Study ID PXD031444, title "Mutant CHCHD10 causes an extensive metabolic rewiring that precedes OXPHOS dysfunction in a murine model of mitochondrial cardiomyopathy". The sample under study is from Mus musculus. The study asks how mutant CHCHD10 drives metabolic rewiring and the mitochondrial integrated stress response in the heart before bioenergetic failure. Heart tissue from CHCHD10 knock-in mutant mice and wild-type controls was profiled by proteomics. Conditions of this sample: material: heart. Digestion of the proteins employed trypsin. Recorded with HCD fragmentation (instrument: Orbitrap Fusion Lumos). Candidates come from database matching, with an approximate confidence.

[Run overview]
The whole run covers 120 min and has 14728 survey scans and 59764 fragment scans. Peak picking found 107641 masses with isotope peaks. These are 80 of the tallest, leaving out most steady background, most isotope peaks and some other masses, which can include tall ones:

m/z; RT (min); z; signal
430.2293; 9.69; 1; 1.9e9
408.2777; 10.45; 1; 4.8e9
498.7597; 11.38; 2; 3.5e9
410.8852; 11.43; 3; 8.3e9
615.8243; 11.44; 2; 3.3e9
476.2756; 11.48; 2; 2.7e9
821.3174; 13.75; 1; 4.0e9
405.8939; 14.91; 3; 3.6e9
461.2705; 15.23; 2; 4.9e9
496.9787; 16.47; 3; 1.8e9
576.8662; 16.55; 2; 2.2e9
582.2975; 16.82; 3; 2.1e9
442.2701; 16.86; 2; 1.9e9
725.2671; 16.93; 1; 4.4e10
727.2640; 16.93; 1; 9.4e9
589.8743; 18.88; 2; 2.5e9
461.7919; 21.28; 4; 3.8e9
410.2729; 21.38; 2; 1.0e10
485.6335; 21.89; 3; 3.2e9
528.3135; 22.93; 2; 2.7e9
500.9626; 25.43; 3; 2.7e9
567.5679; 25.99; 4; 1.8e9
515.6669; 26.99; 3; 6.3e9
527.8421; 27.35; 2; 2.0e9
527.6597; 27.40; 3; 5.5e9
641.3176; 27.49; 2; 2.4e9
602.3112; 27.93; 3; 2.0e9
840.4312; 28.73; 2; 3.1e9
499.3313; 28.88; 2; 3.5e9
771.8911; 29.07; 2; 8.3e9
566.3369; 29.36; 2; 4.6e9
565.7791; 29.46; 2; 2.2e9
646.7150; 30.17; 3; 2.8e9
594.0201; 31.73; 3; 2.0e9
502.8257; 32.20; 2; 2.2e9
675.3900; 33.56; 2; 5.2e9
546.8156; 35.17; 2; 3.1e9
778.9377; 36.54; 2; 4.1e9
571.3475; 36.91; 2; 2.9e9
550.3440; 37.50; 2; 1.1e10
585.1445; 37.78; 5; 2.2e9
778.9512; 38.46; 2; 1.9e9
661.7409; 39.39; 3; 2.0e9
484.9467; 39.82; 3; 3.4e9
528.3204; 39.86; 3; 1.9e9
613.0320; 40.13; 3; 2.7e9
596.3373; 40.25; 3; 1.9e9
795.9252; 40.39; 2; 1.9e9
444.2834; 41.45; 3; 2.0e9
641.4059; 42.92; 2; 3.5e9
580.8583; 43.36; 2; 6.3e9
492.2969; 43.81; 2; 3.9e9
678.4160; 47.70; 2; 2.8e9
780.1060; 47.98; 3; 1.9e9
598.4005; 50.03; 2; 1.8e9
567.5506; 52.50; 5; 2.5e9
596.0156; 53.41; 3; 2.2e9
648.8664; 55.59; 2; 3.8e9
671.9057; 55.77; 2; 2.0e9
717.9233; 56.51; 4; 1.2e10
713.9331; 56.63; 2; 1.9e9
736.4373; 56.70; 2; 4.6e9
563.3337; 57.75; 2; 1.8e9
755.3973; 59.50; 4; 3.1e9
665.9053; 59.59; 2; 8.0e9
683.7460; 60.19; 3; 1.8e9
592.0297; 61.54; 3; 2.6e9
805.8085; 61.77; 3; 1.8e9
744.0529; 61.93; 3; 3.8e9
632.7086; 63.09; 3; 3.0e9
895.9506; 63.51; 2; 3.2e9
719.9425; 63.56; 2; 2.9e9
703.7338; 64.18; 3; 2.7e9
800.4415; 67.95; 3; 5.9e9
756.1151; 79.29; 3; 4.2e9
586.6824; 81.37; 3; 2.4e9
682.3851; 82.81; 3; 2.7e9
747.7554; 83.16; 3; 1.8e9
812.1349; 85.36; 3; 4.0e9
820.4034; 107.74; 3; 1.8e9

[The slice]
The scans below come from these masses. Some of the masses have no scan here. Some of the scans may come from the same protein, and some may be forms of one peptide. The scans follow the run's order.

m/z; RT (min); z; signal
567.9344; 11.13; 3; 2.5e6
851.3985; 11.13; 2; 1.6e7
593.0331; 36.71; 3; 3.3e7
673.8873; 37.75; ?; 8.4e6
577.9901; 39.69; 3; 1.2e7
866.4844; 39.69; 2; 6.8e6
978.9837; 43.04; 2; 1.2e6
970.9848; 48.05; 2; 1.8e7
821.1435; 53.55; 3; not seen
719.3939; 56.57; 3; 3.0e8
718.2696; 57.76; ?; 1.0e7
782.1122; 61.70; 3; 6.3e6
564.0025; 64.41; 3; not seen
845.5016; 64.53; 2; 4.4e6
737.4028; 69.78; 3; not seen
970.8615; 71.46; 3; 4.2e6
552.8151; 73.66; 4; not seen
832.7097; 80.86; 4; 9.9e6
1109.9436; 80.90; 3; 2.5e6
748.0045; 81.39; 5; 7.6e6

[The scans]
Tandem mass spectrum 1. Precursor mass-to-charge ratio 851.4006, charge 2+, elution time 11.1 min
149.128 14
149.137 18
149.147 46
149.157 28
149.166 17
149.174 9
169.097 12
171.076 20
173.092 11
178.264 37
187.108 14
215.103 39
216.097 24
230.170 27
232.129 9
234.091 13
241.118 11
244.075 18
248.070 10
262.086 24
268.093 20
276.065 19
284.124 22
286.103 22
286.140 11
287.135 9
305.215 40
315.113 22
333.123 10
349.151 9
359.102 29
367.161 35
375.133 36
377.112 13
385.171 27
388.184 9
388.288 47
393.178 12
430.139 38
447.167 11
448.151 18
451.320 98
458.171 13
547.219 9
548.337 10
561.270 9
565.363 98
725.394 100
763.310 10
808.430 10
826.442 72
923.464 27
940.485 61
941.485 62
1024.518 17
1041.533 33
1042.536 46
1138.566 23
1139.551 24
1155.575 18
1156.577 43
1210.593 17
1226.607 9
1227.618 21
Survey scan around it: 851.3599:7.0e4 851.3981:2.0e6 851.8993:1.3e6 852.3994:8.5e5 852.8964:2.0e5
Annotated peaks: 451.320 [y1+]; 565.363 [y2+]; 725.394 [y3+]; 826.442 [y4+]; 940.485 [y5+]; 1041.533 [y6+]; 1155.575 [y7+]; 1226.607 [y8+]; 215.103 [b2+]; 375.133 [b3+]; 547.219 [b5+]; 548.337 [y2-NH3+]; 808.430 [y4-H2O+]; 923.464 [y5-NH3+]; 458.171 [b4-H2O+]; 187.108 [a2+]; 173.092 [internal TA]; 216.097 [internal NT]; 234.091 [internal C(cam)T-CO]; 244.075 [internal C(cam)T-H2O]; 248.070 [internal DC(cam)-CO]; 262.086 [internal C(cam)T]; 276.065 [internal DC(cam)]; 287.135 [internal TAN]; 315.113 [internal C(cam)TA-H2O]; 333.123 [internal C(cam)TA]; 359.102 [internal DC(cam)T-H2O]; 377.112 [internal DC(cam)T]; 388.184 [internal TANT]; 447.167 [internal C(cam)TAN]; 448.151 [internal DC(cam)TA]; 305.215 [intact tag]; 941.485 [y5+ 13C]
Best candidate: VDC(cam)TANTNTC(cam)NK(tmtpro)
Chance of being right: 99%
Protein: Protein disulfide-isomerase A3 (Pdia3, P27773)

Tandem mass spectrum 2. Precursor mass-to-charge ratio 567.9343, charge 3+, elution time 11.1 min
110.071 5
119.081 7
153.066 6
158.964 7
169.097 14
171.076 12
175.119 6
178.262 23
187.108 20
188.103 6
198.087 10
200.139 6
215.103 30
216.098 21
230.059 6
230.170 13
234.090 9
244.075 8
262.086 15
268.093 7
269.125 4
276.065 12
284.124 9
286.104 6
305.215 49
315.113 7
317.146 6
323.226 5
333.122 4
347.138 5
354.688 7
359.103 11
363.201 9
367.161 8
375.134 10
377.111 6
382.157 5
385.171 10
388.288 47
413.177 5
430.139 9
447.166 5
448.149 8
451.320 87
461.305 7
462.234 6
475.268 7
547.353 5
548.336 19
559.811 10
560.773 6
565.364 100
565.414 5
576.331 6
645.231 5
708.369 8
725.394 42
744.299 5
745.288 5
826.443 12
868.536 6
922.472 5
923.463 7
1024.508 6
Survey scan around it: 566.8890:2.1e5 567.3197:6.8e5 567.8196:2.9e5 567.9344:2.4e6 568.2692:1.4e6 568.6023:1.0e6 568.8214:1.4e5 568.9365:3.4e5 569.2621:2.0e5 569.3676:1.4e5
Same neutral mass as scan 1, in a different charge state and at about the same time. Shared peaks include scan 1's b2+, b3+, y1+, y2+, y3+ and y4+.
Annotated peaks: 451.320 [y1+]; 565.364 [y2+]; 725.394 [y3+]; 363.201 [y3++]; 826.443 [y4+]; 215.103 [b2+]; 375.134 [b3+]; 547.353 [y2-H2O+]; 548.336 [y2-NH3+]; 708.369 [y3-NH3+]; 354.688 [y3-NH3++]; 922.472 [y5-H2O+]; 923.463 [y5-NH3+]; 462.234 [y5-NH3++]; 1024.508 [y6-NH3+]; 744.299 [b7-H2O+]; 745.288 [b7-NH3+]; 187.108 [a2+]; 347.138 [a3+]; 188.103 [internal NT-CO]; 198.087 [internal NT-H2O]; 216.098 [internal NT]; 234.090 [internal C(cam)T-CO]; 244.075 [internal C(cam)T-H2O]; 262.086 [internal C(cam)T]; 276.065 [internal DC(cam)]; 315.113 [internal C(cam)TA-H2O]; 317.146 [internal TNT]; 333.122 [internal C(cam)TA]; 359.103 [internal DC(cam)T-H2O]; 377.111 [internal DC(cam)T]; 447.166 [internal C(cam)TAN]; 448.149 [internal DC(cam)TA]; 305.215 [intact tag]
Best candidate: VDC(cam)TANTNTC(cam)NK(tmtpro)
Chance of being right: 99%
Protein: Protein disulfide-isomerase A3 (Pdia3, P27773)

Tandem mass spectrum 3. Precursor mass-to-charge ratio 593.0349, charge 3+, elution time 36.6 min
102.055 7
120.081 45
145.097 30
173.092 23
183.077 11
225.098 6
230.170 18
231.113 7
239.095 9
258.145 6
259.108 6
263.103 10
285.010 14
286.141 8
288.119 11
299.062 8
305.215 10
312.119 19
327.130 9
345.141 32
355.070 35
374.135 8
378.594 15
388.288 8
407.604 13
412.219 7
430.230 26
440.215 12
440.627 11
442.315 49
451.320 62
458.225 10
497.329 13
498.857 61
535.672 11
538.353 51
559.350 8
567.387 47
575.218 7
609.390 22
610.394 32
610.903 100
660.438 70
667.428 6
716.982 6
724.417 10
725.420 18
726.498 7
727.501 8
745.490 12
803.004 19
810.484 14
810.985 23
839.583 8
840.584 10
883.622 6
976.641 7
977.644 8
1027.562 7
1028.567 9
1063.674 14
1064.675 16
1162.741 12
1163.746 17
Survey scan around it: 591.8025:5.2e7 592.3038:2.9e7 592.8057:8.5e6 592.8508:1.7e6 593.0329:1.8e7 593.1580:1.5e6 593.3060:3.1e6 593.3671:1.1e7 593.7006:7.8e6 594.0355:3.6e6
Annotated peaks: 451.320 [y1+]; 883.622 [y2+]; 442.315 [y2++]; 498.857 [y3++]; 567.387 [y4++]; 610.903 [y5++]; 660.438 [y6++]; 716.982 [y7++]; 745.490 [y8++]; 497.329 [y8+++]; 803.004 [y9++]; 535.672 [y9+++]; 559.350 [y10+++]; 173.092 [b2+]; 288.119 [b3+]; 345.141 [b4+]; 458.225 [b5+]; 327.130 [b4-H2O+]; 440.215 [b5-H2O+]; 145.097 [a2+]; 430.230 [a5+]; 225.098 [internal SH]; 286.141 [internal DGI]; 305.215 [intact tag]
Best candidate: TADGIVSHLK(tmtpro)K(tmtpro)
Chance of being right: 99%
Protein: Protein disulfide-isomerase A3 (Pdia3, P27773)

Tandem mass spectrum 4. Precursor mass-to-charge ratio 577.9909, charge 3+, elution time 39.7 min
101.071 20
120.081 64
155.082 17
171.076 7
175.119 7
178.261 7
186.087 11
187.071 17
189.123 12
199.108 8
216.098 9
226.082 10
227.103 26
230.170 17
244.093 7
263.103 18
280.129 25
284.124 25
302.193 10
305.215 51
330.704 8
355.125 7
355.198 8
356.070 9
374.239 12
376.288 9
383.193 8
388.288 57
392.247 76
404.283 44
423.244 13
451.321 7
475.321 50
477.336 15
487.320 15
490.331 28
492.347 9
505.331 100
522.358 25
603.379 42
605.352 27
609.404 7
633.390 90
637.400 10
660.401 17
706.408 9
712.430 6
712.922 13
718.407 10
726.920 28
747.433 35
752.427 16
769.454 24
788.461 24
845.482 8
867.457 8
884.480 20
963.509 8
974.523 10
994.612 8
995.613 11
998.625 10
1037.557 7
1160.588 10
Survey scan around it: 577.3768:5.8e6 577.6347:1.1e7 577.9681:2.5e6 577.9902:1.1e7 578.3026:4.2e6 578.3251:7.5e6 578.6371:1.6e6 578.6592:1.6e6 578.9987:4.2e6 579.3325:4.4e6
Annotated peaks: 280.129 [y2+]; 712.430 [y3+]; 769.454 [y4+]; 884.480 [y5+]; 392.247 [b1+]; 505.331 [b2+]; 633.390 [b3+]; 747.433 [b4+]; 963.509 [b6+]; 726.920 [b8++]; 263.103 [y2-NH3+]; 752.427 [y4-NH3+]; 867.457 [y5-NH3+]; 487.320 [b2-H2O+]; 718.407 [b8-NH3++]; 477.336 [a2+]; 216.098 [internal NT]; 490.331 [internal GK(tmtpro)]; 637.400 [internal GK(tmtpro)F]; 706.408 [internal TDGK(tmtpro)]; 101.071 [imm. Q]; 120.081 [imm. F]; 305.215 [intact tag]
Best candidate: (tmtpro)-SLQNTDGK(tmtpro)FN
Chance of being right: 99%
Protein: BAG family molecular chaperone regulator 2 (Bag2, Q91YN9)

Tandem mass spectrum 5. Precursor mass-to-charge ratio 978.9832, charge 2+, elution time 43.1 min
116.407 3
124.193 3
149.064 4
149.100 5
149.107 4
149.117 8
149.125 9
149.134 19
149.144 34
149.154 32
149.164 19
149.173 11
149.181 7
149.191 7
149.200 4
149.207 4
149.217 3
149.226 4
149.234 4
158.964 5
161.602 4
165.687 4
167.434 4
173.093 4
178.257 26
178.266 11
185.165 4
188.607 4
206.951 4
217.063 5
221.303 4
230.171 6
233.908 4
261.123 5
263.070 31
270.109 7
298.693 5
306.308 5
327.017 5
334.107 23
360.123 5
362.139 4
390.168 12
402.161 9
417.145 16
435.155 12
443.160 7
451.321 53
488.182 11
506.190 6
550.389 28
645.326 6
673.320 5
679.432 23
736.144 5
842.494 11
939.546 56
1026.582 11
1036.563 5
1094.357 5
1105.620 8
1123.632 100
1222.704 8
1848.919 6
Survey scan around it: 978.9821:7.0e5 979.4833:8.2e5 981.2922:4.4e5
Annotated peaks: 451.321 [y1+]; 550.389 [y2+]; 679.432 [y3+]; 842.494 [y4+]; 939.546 [y5+]; 1026.582 [y6+]; 1123.632 [y7+]; 1222.704 [y8+]; 263.070 [b2+]; 334.107 [b3+]; 435.155 [b4+]; 506.190 [b5+]; 1105.620 [y7-H2O+]; 270.109 [b3-CH4SO+]; 417.145 [b4-H2O+]; 488.182 [b5-H2O+]; 173.093 [internal AT]; 261.123 [internal PY]; 390.168 [internal PYE]; 402.161 [internal TAND]; 673.320 [internal PSPYEV]
Best candidate: M(ox)DATANDVPSPYEVK(tmtpro)
Chance of being right: 99%
Protein: Protein disulfide-isomerase A3 (Pdia3, P27773)

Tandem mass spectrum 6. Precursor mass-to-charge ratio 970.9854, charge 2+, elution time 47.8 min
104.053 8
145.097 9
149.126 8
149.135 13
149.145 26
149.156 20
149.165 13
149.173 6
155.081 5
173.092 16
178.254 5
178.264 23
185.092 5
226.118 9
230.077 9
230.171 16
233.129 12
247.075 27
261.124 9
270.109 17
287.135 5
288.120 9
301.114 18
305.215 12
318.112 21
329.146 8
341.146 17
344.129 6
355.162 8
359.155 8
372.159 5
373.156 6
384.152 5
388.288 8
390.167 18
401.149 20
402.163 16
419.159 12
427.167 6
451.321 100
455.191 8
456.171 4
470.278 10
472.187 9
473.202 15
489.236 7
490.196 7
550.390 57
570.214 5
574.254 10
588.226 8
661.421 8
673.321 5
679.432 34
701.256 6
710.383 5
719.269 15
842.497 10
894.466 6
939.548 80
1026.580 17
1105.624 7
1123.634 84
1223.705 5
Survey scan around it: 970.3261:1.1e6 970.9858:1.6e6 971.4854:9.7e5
Relative to scan 5, this peptide measures about 16.00 Da lighter. The peaks in common include that scan's y1+, y2+, y3+, y4+, y5+, y6+ and y7+. Moved by the same mass: scan 5's b2+ to 247.075, b3+ to 318.112, b4+ to 419.159, b5+ to 490.196.
Annotated peaks: 451.321 [y1+]; 550.390 [y2+]; 679.432 [y3+]; 842.497 [y4+]; 939.548 [y5+]; 1026.580 [y6+]; 1123.634 [y7+]; 247.075 [b2+]; 318.112 [b3+]; 419.159 [b4+]; 490.196 [b5+]; 719.269 [b7+]; 661.421 [y3-H2O+]; 1105.624 [y7-H2O+]; 401.149 [b4-H2O+]; 472.187 [b5-H2O+]; 701.256 [b7-H2O+]; 145.097 [internal AT-CO]; 155.081 [internal AT-H2O]; 173.092 [internal AT]; 185.092 [internal PS]; 230.077 [internal ND]; 233.129 [internal PY-CO]; 261.124 [internal PY]; 270.109 [internal DAT-H2O]; 287.135 [internal TAN]; 288.120 [internal DAT]; 301.114 [internal AND]; 329.146 [internal NDV]; 359.155 [internal DATA]; 372.159 [internal PYE-H2O]; 390.167 [internal PYE]; 402.163 [internal TAND]; 489.236 [internal PYEV]; 574.254 [internal PSPYE]; 673.321 [internal PSPYEV]; 104.053 [imm. M]; 305.215 [intact tag]
Best candidate: MDATANDVPSPYEVK(tmtpro)
Chance of being right: 99%
Protein: Protein disulfide-isomerase A3 (Pdia3, P27773)

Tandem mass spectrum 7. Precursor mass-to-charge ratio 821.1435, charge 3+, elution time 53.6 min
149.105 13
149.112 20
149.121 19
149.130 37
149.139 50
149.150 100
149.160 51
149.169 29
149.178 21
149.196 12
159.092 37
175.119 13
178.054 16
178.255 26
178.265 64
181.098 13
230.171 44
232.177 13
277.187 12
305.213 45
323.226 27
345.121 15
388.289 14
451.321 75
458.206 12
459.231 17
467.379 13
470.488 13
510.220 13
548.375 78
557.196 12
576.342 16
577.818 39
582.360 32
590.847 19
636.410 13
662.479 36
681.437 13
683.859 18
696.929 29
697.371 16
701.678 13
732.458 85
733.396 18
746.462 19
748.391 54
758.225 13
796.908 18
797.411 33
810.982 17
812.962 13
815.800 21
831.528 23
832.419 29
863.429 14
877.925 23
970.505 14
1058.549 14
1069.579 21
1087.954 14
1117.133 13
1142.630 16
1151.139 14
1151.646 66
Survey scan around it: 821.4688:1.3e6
Annotated peaks: 451.321 [y1+]; 582.360 [y2+]; 681.437 [y3+]; 970.505 [y5+]; 1069.579 [y6+]; 576.342 [b2+]; 748.391 [b4+]; 590.847 [b5++]; 696.929 [b7++]; 746.462 [b8++]; 810.982 [b9++]; 305.213 [intact tag]
Best candidate: (tmtpro)-RDGDK(tmtpro)LVVEC(cam)VMK(tmtpro)
Chance of being right: 99%
Protein: Fatty acid-binding protein, adipocyte (Fabp4, P04117)

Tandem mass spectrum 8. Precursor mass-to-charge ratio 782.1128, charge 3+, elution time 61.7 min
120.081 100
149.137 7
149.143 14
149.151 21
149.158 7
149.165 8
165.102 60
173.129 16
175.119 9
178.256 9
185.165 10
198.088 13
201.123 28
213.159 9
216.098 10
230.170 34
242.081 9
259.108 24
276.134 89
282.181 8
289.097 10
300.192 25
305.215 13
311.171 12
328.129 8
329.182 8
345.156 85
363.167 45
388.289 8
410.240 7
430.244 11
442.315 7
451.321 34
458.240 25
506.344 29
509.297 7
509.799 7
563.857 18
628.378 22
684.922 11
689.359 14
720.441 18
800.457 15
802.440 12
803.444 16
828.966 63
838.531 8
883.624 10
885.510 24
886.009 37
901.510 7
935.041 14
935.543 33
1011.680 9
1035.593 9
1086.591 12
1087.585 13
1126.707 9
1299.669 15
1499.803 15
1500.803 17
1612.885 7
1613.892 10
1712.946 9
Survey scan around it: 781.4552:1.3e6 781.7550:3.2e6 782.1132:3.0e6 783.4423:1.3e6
Annotated peaks: 451.321 [y1+]; 883.624 [y2+]; 442.315 [y2++]; 1011.680 [y3+]; 506.344 [y3++]; 1126.707 [y4+]; 563.857 [y4++]; 628.378 [y5++]; 684.922 [y6++]; 720.441 [y7++]; 800.457 [y8++]; 828.966 [y9++]; 885.510 [y10++]; 935.041 [y11++]; 276.134 [b2+]; 363.167 [b3+]; 259.108 [b2-NH3+]; 345.156 [b3-H2O+]; 458.240 [b4-H2O+]; 173.129 [internal SI-CO]; 185.165 [internal IV-CO]; 198.088 [internal QS-H2O]; 201.123 [internal SI]; 213.159 [internal IV]; 216.098 [internal QS]; 282.181 [internal SIV-H2O]; 289.097 [internal GC(cam)A]; 300.192 [internal SIV]; 311.171 [internal QSI-H2O]; 329.182 [internal QSI]; 120.081 [imm. F]; 305.215 [intact tag]; 886.009 [y10++ 13C]
Best candidate: FQSIVIGC(cam)ALEDQK(tmtpro)K(tmtpro)
Chance of being right: 99%
Protein: BAG family molecular chaperone regulator 2 (Bag2, Q91YN9)

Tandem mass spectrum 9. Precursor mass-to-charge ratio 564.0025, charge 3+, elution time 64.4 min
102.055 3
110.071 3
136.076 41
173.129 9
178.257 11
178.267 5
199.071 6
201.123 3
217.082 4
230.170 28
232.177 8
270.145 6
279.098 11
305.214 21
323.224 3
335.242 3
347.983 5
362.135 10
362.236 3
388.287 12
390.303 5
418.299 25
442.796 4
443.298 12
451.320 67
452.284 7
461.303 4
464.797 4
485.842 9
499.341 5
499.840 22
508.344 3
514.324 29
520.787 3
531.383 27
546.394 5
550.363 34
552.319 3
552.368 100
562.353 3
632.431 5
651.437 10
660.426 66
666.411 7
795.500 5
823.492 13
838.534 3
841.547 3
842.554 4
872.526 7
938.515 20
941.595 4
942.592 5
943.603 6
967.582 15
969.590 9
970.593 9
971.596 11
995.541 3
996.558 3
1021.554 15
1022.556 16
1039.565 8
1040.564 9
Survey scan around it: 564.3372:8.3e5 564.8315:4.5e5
Annotated peaks: 451.320 [y1+]; 552.368 [y2+]; 651.437 [y3+]; 418.299 [b1+]; 531.383 [b2+]; 660.426 [b3+]; 823.492 [b4+]; 938.515 [b5+]; 1039.565 [b6+]; 1021.554 [b6-H2O+]; 390.303 [a1+]; 632.431 [a3+]; 173.129 [internal TV-CO]; 199.071 [internal DT-H2O]; 201.123 [internal TV]; 217.082 [internal DT]; 279.098 [internal YD]; 102.055 [imm. E]; 136.076 [imm. Y]; 305.214 [intact tag]; 1022.556 [b6-H2O+ 13C]; 1040.564 [b6+ 13C]
Best candidate: (tmtpro)-LLEYDTVTK(tmtpro)
Chance of being right: 99%
Protein: Adipocyte plasma membrane-associated protein (Apmap, Q9D7N9)

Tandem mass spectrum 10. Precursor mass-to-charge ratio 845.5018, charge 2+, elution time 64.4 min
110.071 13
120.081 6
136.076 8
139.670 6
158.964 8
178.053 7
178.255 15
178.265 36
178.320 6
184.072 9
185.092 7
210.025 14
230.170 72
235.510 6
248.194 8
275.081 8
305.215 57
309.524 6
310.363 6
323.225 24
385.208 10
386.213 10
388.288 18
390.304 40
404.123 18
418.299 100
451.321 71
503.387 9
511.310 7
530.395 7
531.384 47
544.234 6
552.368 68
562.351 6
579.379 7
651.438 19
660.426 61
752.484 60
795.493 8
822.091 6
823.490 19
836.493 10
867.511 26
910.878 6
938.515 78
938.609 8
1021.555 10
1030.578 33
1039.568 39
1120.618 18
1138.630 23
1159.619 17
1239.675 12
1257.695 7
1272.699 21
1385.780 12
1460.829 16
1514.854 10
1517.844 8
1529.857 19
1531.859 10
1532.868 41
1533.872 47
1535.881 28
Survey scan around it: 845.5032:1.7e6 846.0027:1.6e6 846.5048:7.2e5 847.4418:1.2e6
The same neutral mass as scan 9, at another charge and at about the same time. Shared peaks include scan 9's b2+, b3+, b4+, b5+, b6+, y1+, y2+ and y3+.
Annotated peaks: 451.321 [y1+]; 552.368 [y2+]; 651.438 [y3+]; 752.484 [y4+]; 867.511 [y5+]; 1030.578 [y6+]; 1159.619 [y7+]; 1272.699 [y8+]; 418.299 [b1+]; 531.384 [b2+]; 660.426 [b3+]; 823.490 [b4+]; 938.515 [b5+]; 1039.568 [b6+]; 1138.630 [b7+]; 1239.675 [b8+]; 1021.555 [b6-H2O+]; 1120.618 [b7-H2O+]; 390.304 [a1+]; 503.387 [a2+]; 795.493 [a4+]; 836.493 [parent-H2O++]; 136.076 [imm. Y]; 305.215 [intact tag]
Best candidate: (tmtpro)-LLEYDTVTK(tmtpro)
Chance of being right: 99%
Protein: Adipocyte plasma membrane-associated protein (Apmap, Q9D7N9)

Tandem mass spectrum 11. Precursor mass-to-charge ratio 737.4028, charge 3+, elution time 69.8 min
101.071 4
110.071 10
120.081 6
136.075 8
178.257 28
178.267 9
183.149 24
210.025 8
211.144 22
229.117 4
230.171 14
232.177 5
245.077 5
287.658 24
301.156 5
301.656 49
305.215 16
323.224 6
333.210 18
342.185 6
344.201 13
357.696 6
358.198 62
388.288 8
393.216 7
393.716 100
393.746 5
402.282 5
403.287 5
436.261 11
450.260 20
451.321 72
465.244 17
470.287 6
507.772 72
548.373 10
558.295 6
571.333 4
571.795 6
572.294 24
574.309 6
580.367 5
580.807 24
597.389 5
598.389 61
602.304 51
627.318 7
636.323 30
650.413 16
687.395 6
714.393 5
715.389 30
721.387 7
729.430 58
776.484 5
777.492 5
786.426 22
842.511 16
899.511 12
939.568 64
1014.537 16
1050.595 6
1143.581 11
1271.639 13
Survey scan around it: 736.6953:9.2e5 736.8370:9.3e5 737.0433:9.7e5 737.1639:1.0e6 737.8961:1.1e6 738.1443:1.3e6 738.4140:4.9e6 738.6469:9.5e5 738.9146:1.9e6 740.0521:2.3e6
Annotated peaks: 451.321 [y1+]; 598.389 [y2+]; 729.430 [y3+]; 842.511 [y4+]; 939.568 [y5+]; 470.287 [y5++]; 465.244 [b1+]; 602.304 [b2+]; 301.656 [b2++]; 715.389 [b3+]; 358.198 [b3++]; 786.426 [b4+]; 393.716 [b4++]; 899.511 [b5+]; 450.260 [b5++]; 1014.537 [b6+]; 507.772 [b6++]; 1143.581 [b7+]; 572.294 [b7++]; 1271.639 [b8+]; 636.323 [b8++]; 1050.595 [y6-NH3+]; 627.318 [b8-H2O++]; 574.309 [a2+]; 687.395 [a3+]; 183.149 [internal PL-CO]; 211.144 [internal PL]; 229.117 [internal ID]; 245.077 [internal DE]; 342.185 [internal PLM]; 101.071 [imm. Q]; 110.071 [imm. H]; 120.081 [imm. F]; 305.215 [intact tag]
Best candidate: (tmtpro)-C(cam)HLAIDEQPLMFK(tmtpro)
Chance of being right: 99%
Protein: LIM and senescent cell antigen-like-containing domain protein 2 (Lims2, Q91XD2)

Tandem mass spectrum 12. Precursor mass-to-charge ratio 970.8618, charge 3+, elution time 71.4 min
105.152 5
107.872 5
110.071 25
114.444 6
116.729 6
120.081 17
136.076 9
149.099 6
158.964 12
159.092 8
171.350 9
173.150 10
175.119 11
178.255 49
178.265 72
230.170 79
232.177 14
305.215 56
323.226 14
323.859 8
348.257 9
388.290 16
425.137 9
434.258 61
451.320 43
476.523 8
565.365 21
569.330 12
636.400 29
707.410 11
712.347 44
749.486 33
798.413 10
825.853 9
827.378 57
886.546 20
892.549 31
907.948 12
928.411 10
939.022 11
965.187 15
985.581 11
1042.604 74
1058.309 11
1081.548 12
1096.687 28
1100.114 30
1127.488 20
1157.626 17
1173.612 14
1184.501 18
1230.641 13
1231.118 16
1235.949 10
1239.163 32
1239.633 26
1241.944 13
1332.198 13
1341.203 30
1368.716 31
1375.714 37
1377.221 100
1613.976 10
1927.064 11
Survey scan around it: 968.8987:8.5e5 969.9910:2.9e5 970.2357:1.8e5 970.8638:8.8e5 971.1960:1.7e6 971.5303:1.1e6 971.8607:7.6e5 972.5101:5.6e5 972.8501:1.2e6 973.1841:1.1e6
Annotated peaks: 451.320 [y1+]; 565.365 [y2+]; 636.400 [y3+]; 749.486 [y4+]; 886.546 [y5+]; 1096.687 [y7+]; 1613.976 [y11+]; 892.549 [y13++]; 985.581 [y15++]; 1042.604 [y16++]; 1100.114 [y17++]; 1157.626 [y18++]; 1239.163 [y19++]; 434.258 [b1+]; 712.347 [b3+]; 827.378 [b4+]; 1127.488 [b7+]; 1184.501 [b8+]; 907.948 [b13++]; 1081.548 [b16++]; 1173.612 [b18++]; 1230.641 [b19++]; 569.330 [a2+]; 965.187 [parent-NH3+++]; 110.071 [imm. H]; 120.081 [imm. F]; 136.076 [imm. Y]; 305.215 [intact tag]
Best candidate: (tmtpro)-EYDDNGEGITIFRPLHLANK(tmtpro)
Chance of being right: 99%
Protein: Protein disulfide-isomerase A3 (Pdia3, P27773)

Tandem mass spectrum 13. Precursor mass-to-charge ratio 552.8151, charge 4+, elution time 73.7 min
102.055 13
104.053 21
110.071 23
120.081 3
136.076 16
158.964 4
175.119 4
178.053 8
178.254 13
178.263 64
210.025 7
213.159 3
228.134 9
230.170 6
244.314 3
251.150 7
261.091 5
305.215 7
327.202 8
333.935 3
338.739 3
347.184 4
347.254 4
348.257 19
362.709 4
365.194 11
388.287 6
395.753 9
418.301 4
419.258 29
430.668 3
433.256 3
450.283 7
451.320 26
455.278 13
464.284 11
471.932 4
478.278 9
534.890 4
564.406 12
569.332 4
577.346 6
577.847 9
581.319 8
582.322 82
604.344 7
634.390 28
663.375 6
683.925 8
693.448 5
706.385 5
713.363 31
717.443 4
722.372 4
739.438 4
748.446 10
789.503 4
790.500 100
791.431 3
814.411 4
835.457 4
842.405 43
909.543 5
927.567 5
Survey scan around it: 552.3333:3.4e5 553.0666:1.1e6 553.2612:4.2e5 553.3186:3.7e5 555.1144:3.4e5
Annotated peaks: 451.320 [y1+]; 564.406 [y2+]; 693.448 [y3+]; 790.500 [y4+]; 395.753 [y4++]; 927.567 [y5+]; 464.284 [y5++]; 577.847 [y7++]; 634.390 [y8++]; 683.925 [y9++]; 748.446 [y10++]; 419.258 [b2+]; 582.322 [b3+]; 713.363 [b4+]; 842.405 [b5+]; 909.543 [y5-H2O+]; 455.278 [y5-H2O++]; 569.332 [y7-NH3++]; 739.438 [y10-H2O++]; 814.411 [b12-NH3++]; 213.159 [internal VI]; 228.134 [internal IN]; 251.150 [internal LH]; 261.091 [internal ME]; 327.202 [internal VIN]; 365.194 [internal NLH]; 478.278 [internal INLH]; 102.055 [imm. E]; 104.053 [imm. M]; 110.071 [imm. H]; 136.076 [imm. Y]; 305.215 [intact tag]
Best candidate: (tmtpro)-GGYMEVINLHPEIK(tmtpro)
Chance of being right: 99%
Protein: Alanine aminotransferase 2 (Gpt2, Q8BGT5)

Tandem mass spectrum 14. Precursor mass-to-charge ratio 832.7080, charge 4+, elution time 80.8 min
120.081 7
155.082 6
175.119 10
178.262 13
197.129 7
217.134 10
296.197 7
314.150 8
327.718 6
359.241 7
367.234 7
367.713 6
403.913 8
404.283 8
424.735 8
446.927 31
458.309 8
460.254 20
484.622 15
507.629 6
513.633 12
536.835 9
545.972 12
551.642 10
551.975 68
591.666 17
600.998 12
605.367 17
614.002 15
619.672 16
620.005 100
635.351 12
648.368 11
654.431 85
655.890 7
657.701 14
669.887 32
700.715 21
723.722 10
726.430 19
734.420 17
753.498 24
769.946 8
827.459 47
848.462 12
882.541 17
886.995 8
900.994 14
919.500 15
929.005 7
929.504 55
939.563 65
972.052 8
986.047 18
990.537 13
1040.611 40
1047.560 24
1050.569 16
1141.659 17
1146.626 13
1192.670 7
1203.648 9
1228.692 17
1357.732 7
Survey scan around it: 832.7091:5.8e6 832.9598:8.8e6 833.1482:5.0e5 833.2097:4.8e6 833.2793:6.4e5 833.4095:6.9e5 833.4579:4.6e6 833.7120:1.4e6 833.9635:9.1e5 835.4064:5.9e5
Annotated peaks: 175.119 [y1+]; 359.241 [y3+]; 458.309 [y4+]; 654.431 [y6+]; 327.718 [y6++]; 753.498 [y7+]; 882.541 [y8+]; 939.563 [y9+]; 1040.611 [y10+]; 1141.659 [y11+]; 1228.692 [y12+]; 1357.732 [y13+]; 536.835 [b4++]; 605.367 [b5++]; 403.913 [b5+++]; 669.887 [b6++]; 446.927 [b6+++]; 726.430 [b7++]; 484.622 [b7+++]; 769.946 [b8++]; 513.633 [b8+++]; 827.459 [b9++]; 551.975 [b9+++]; 900.994 [b10++]; 600.998 [b10+++]; 929.504 [b11++]; 620.005 [b11+++]; 986.047 [b12++]; 657.701 [b12+++]; 1050.569 [b13++]; 700.715 [b13+++]; 990.537 [b22+++]; 197.129 [internal VP]; 296.197 [internal VPV]; 367.234 [internal PVVA]; 120.081 [imm. F]
Best candidate: (tmtpro)-K(tmtpro)TFSHELSDFGLESTTGEVPVVAIR
Chance of being right: 99%
Protein: Protein disulfide-isomerase A3 (Pdia3, P27773)

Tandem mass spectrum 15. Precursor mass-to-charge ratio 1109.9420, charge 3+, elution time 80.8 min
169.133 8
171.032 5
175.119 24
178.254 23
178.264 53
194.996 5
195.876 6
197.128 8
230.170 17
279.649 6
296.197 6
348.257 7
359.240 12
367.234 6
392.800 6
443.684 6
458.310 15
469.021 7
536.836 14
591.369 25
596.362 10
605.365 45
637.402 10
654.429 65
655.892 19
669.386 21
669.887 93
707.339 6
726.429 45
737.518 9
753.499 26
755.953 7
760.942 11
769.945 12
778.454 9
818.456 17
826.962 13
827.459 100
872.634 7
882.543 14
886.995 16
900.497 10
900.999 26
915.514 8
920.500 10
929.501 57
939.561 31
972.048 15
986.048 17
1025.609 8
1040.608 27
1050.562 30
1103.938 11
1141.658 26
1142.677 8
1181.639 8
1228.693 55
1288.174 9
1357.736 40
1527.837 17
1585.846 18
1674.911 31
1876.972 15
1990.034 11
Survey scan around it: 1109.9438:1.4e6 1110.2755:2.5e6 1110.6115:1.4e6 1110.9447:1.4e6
The same neutral mass as scan 14, at another charge and at about the same time. The peaks in common include that scan's y6+, y7+, y8+, y9+, y10+, y11+, y12+ and y13+.
Annotated peaks: 175.119 [y1+]; 359.240 [y3+]; 458.310 [y4+]; 654.429 [y6+]; 753.499 [y7+]; 882.543 [y8+]; 939.561 [y9+]; 1040.608 [y10+]; 1141.658 [y11+]; 1228.693 [y12+]; 1357.736 [y13+]; 1527.837 [y15+]; 1674.911 [y16+]; 1876.972 [y18+]; 1990.034 [y19+]; 737.518 [b1+]; 536.836 [b4++]; 605.365 [b5++]; 669.887 [b6++]; 726.429 [b7++]; 769.945 [b8++]; 827.459 [b9++]; 900.999 [b10++]; 929.501 [b11++]; 986.048 [b12++]; 1050.562 [b13++]; 1288.174 [b18++]; 637.402 [y6-NH3+]; 596.362 [b5-H2O++]; 760.942 [b8-H2O++]; 818.456 [b9-H2O++]; 920.500 [b11-H2O++]; 1103.938 [parent-H2O+++]; 169.133 [internal VP-CO]; 197.128 [internal VP]; 296.197 [internal VPV]; 367.234 [internal PVVA]
Best candidate: (tmtpro)-K(tmtpro)TFSHELSDFGLESTTGEVPVVAIR
Chance of being right: 99%
Protein: Protein disulfide-isomerase A3 (Pdia3, P27773)

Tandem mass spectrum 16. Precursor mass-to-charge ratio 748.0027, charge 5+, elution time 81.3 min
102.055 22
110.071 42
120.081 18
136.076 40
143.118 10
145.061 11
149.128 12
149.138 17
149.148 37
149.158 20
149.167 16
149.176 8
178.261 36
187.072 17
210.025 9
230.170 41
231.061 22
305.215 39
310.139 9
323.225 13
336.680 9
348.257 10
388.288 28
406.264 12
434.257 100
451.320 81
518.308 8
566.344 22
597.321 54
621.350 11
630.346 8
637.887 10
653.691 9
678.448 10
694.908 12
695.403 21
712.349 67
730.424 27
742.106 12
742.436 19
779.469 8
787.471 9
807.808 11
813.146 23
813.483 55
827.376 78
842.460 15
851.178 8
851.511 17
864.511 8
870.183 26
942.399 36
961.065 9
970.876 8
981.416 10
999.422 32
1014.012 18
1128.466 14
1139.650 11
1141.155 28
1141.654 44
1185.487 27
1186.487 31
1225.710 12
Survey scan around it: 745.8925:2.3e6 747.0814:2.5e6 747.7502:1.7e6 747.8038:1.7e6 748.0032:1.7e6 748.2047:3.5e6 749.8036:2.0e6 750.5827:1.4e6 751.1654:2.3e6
Annotated peaks: 451.320 [y1+]; 566.344 [y2+]; 842.460 [y4+]; 637.887 [y5++]; 694.908 [y6++]; 730.424 [y7++]; 779.469 [y14+++]; 813.146 [y15+++]; 434.257 [b1+]; 597.321 [b2+]; 712.349 [b3+]; 827.376 [b4+]; 942.399 [b5+]; 999.422 [b6+]; 1128.466 [b7+]; 1185.487 [b8+]; 981.416 [b6-H2O+]; 406.264 [a1+]; 187.072 [internal GE]; 231.061 [internal DD]; 518.308 [internal TIFR]; 102.055 [imm. E]; 110.071 [imm. H]; 120.081 [imm. F]; 136.076 [imm. Y]; 305.215 [intact tag]; 813.483 [y15+++ 13C]; 1186.487 [b8+ 13C]
Best candidate: (tmtpro)-EYDDN(deam)GEGITIFRPLHLANK(tmtpro)FEDK(tmtpro) at M+1
Chance of being right: 90%
Protein: Protein disulfide-isomerase A3 (Pdia3, P27773)

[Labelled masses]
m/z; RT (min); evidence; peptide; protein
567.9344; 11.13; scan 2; VDC(cam)TANTNTC(cam)NK(tmtpro); Pdia3
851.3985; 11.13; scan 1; VDC(cam)TANTNTC(cam)NK(tmtpro); Pdia3
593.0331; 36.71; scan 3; TADGIVSHLK(tmtpro)K(tmtpro); Pdia3
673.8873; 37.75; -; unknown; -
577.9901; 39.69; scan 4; (tmtpro)-SLQNTDGK(tmtpro)FN; Bag2
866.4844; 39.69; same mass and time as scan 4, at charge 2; (tmtpro)-SLQNTDGK(tmtpro)FN; Bag2
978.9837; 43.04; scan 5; M(ox)DATANDVPSPYEVK(tmtpro); Pdia3
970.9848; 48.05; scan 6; MDATANDVPSPYEVK(tmtpro); Pdia3
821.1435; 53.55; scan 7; (tmtpro)-RDGDK(tmtpro)LVVEC(cam)VMK(tmtpro); Fabp4
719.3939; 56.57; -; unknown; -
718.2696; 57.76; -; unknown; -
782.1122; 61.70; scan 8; FQSIVIGC(cam)ALEDQK(tmtpro)K(tmtpro); Bag2
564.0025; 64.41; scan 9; (tmtpro)-LLEYDTVTK(tmtpro); Apmap
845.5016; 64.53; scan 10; (tmtpro)-LLEYDTVTK(tmtpro); Apmap
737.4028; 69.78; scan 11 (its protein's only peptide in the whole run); (tmtpro)-C(cam)HLAIDEQPLMFK(tmtpro); Lims2 (rests on one peptide)
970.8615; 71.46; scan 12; (tmtpro)-EYDDNGEGITIFRPLHLANK(tmtpro); Pdia3
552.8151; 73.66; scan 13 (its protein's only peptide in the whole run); (tmtpro)-GGYMEVINLHPEIK(tmtpro); Gpt2 (rests on one peptide)
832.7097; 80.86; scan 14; (tmtpro)-K(tmtpro)TFSHELSDFGLESTTGEVPVVAIR; Pdia3
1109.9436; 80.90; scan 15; (tmtpro)-K(tmtpro)TFSHELSDFGLESTTGEVPVVAIR; Pdia3
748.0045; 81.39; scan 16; (tmtpro)-EYDDN(deam)GEGITIFRPLHLANK(tmtpro)FEDK(tmtpro) at M+1; Pdia3

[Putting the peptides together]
- Scans 1, 2, 3, 5, 6, 12, 14, 15 and 16: 6 peptides of Protein disulfide-isomerase A3 (Pdia3, P27773). These scans cover residues 83-94, 120-130, 195-218, 305-329 and 434-448 of its 505 residues.
- Scans 4 and 8: 2 peptides of BAG family molecular chaperone regulator 2 (Bag2, Q91YN9). These scans cover residues 155-169 and 201-210 of its 210 residues.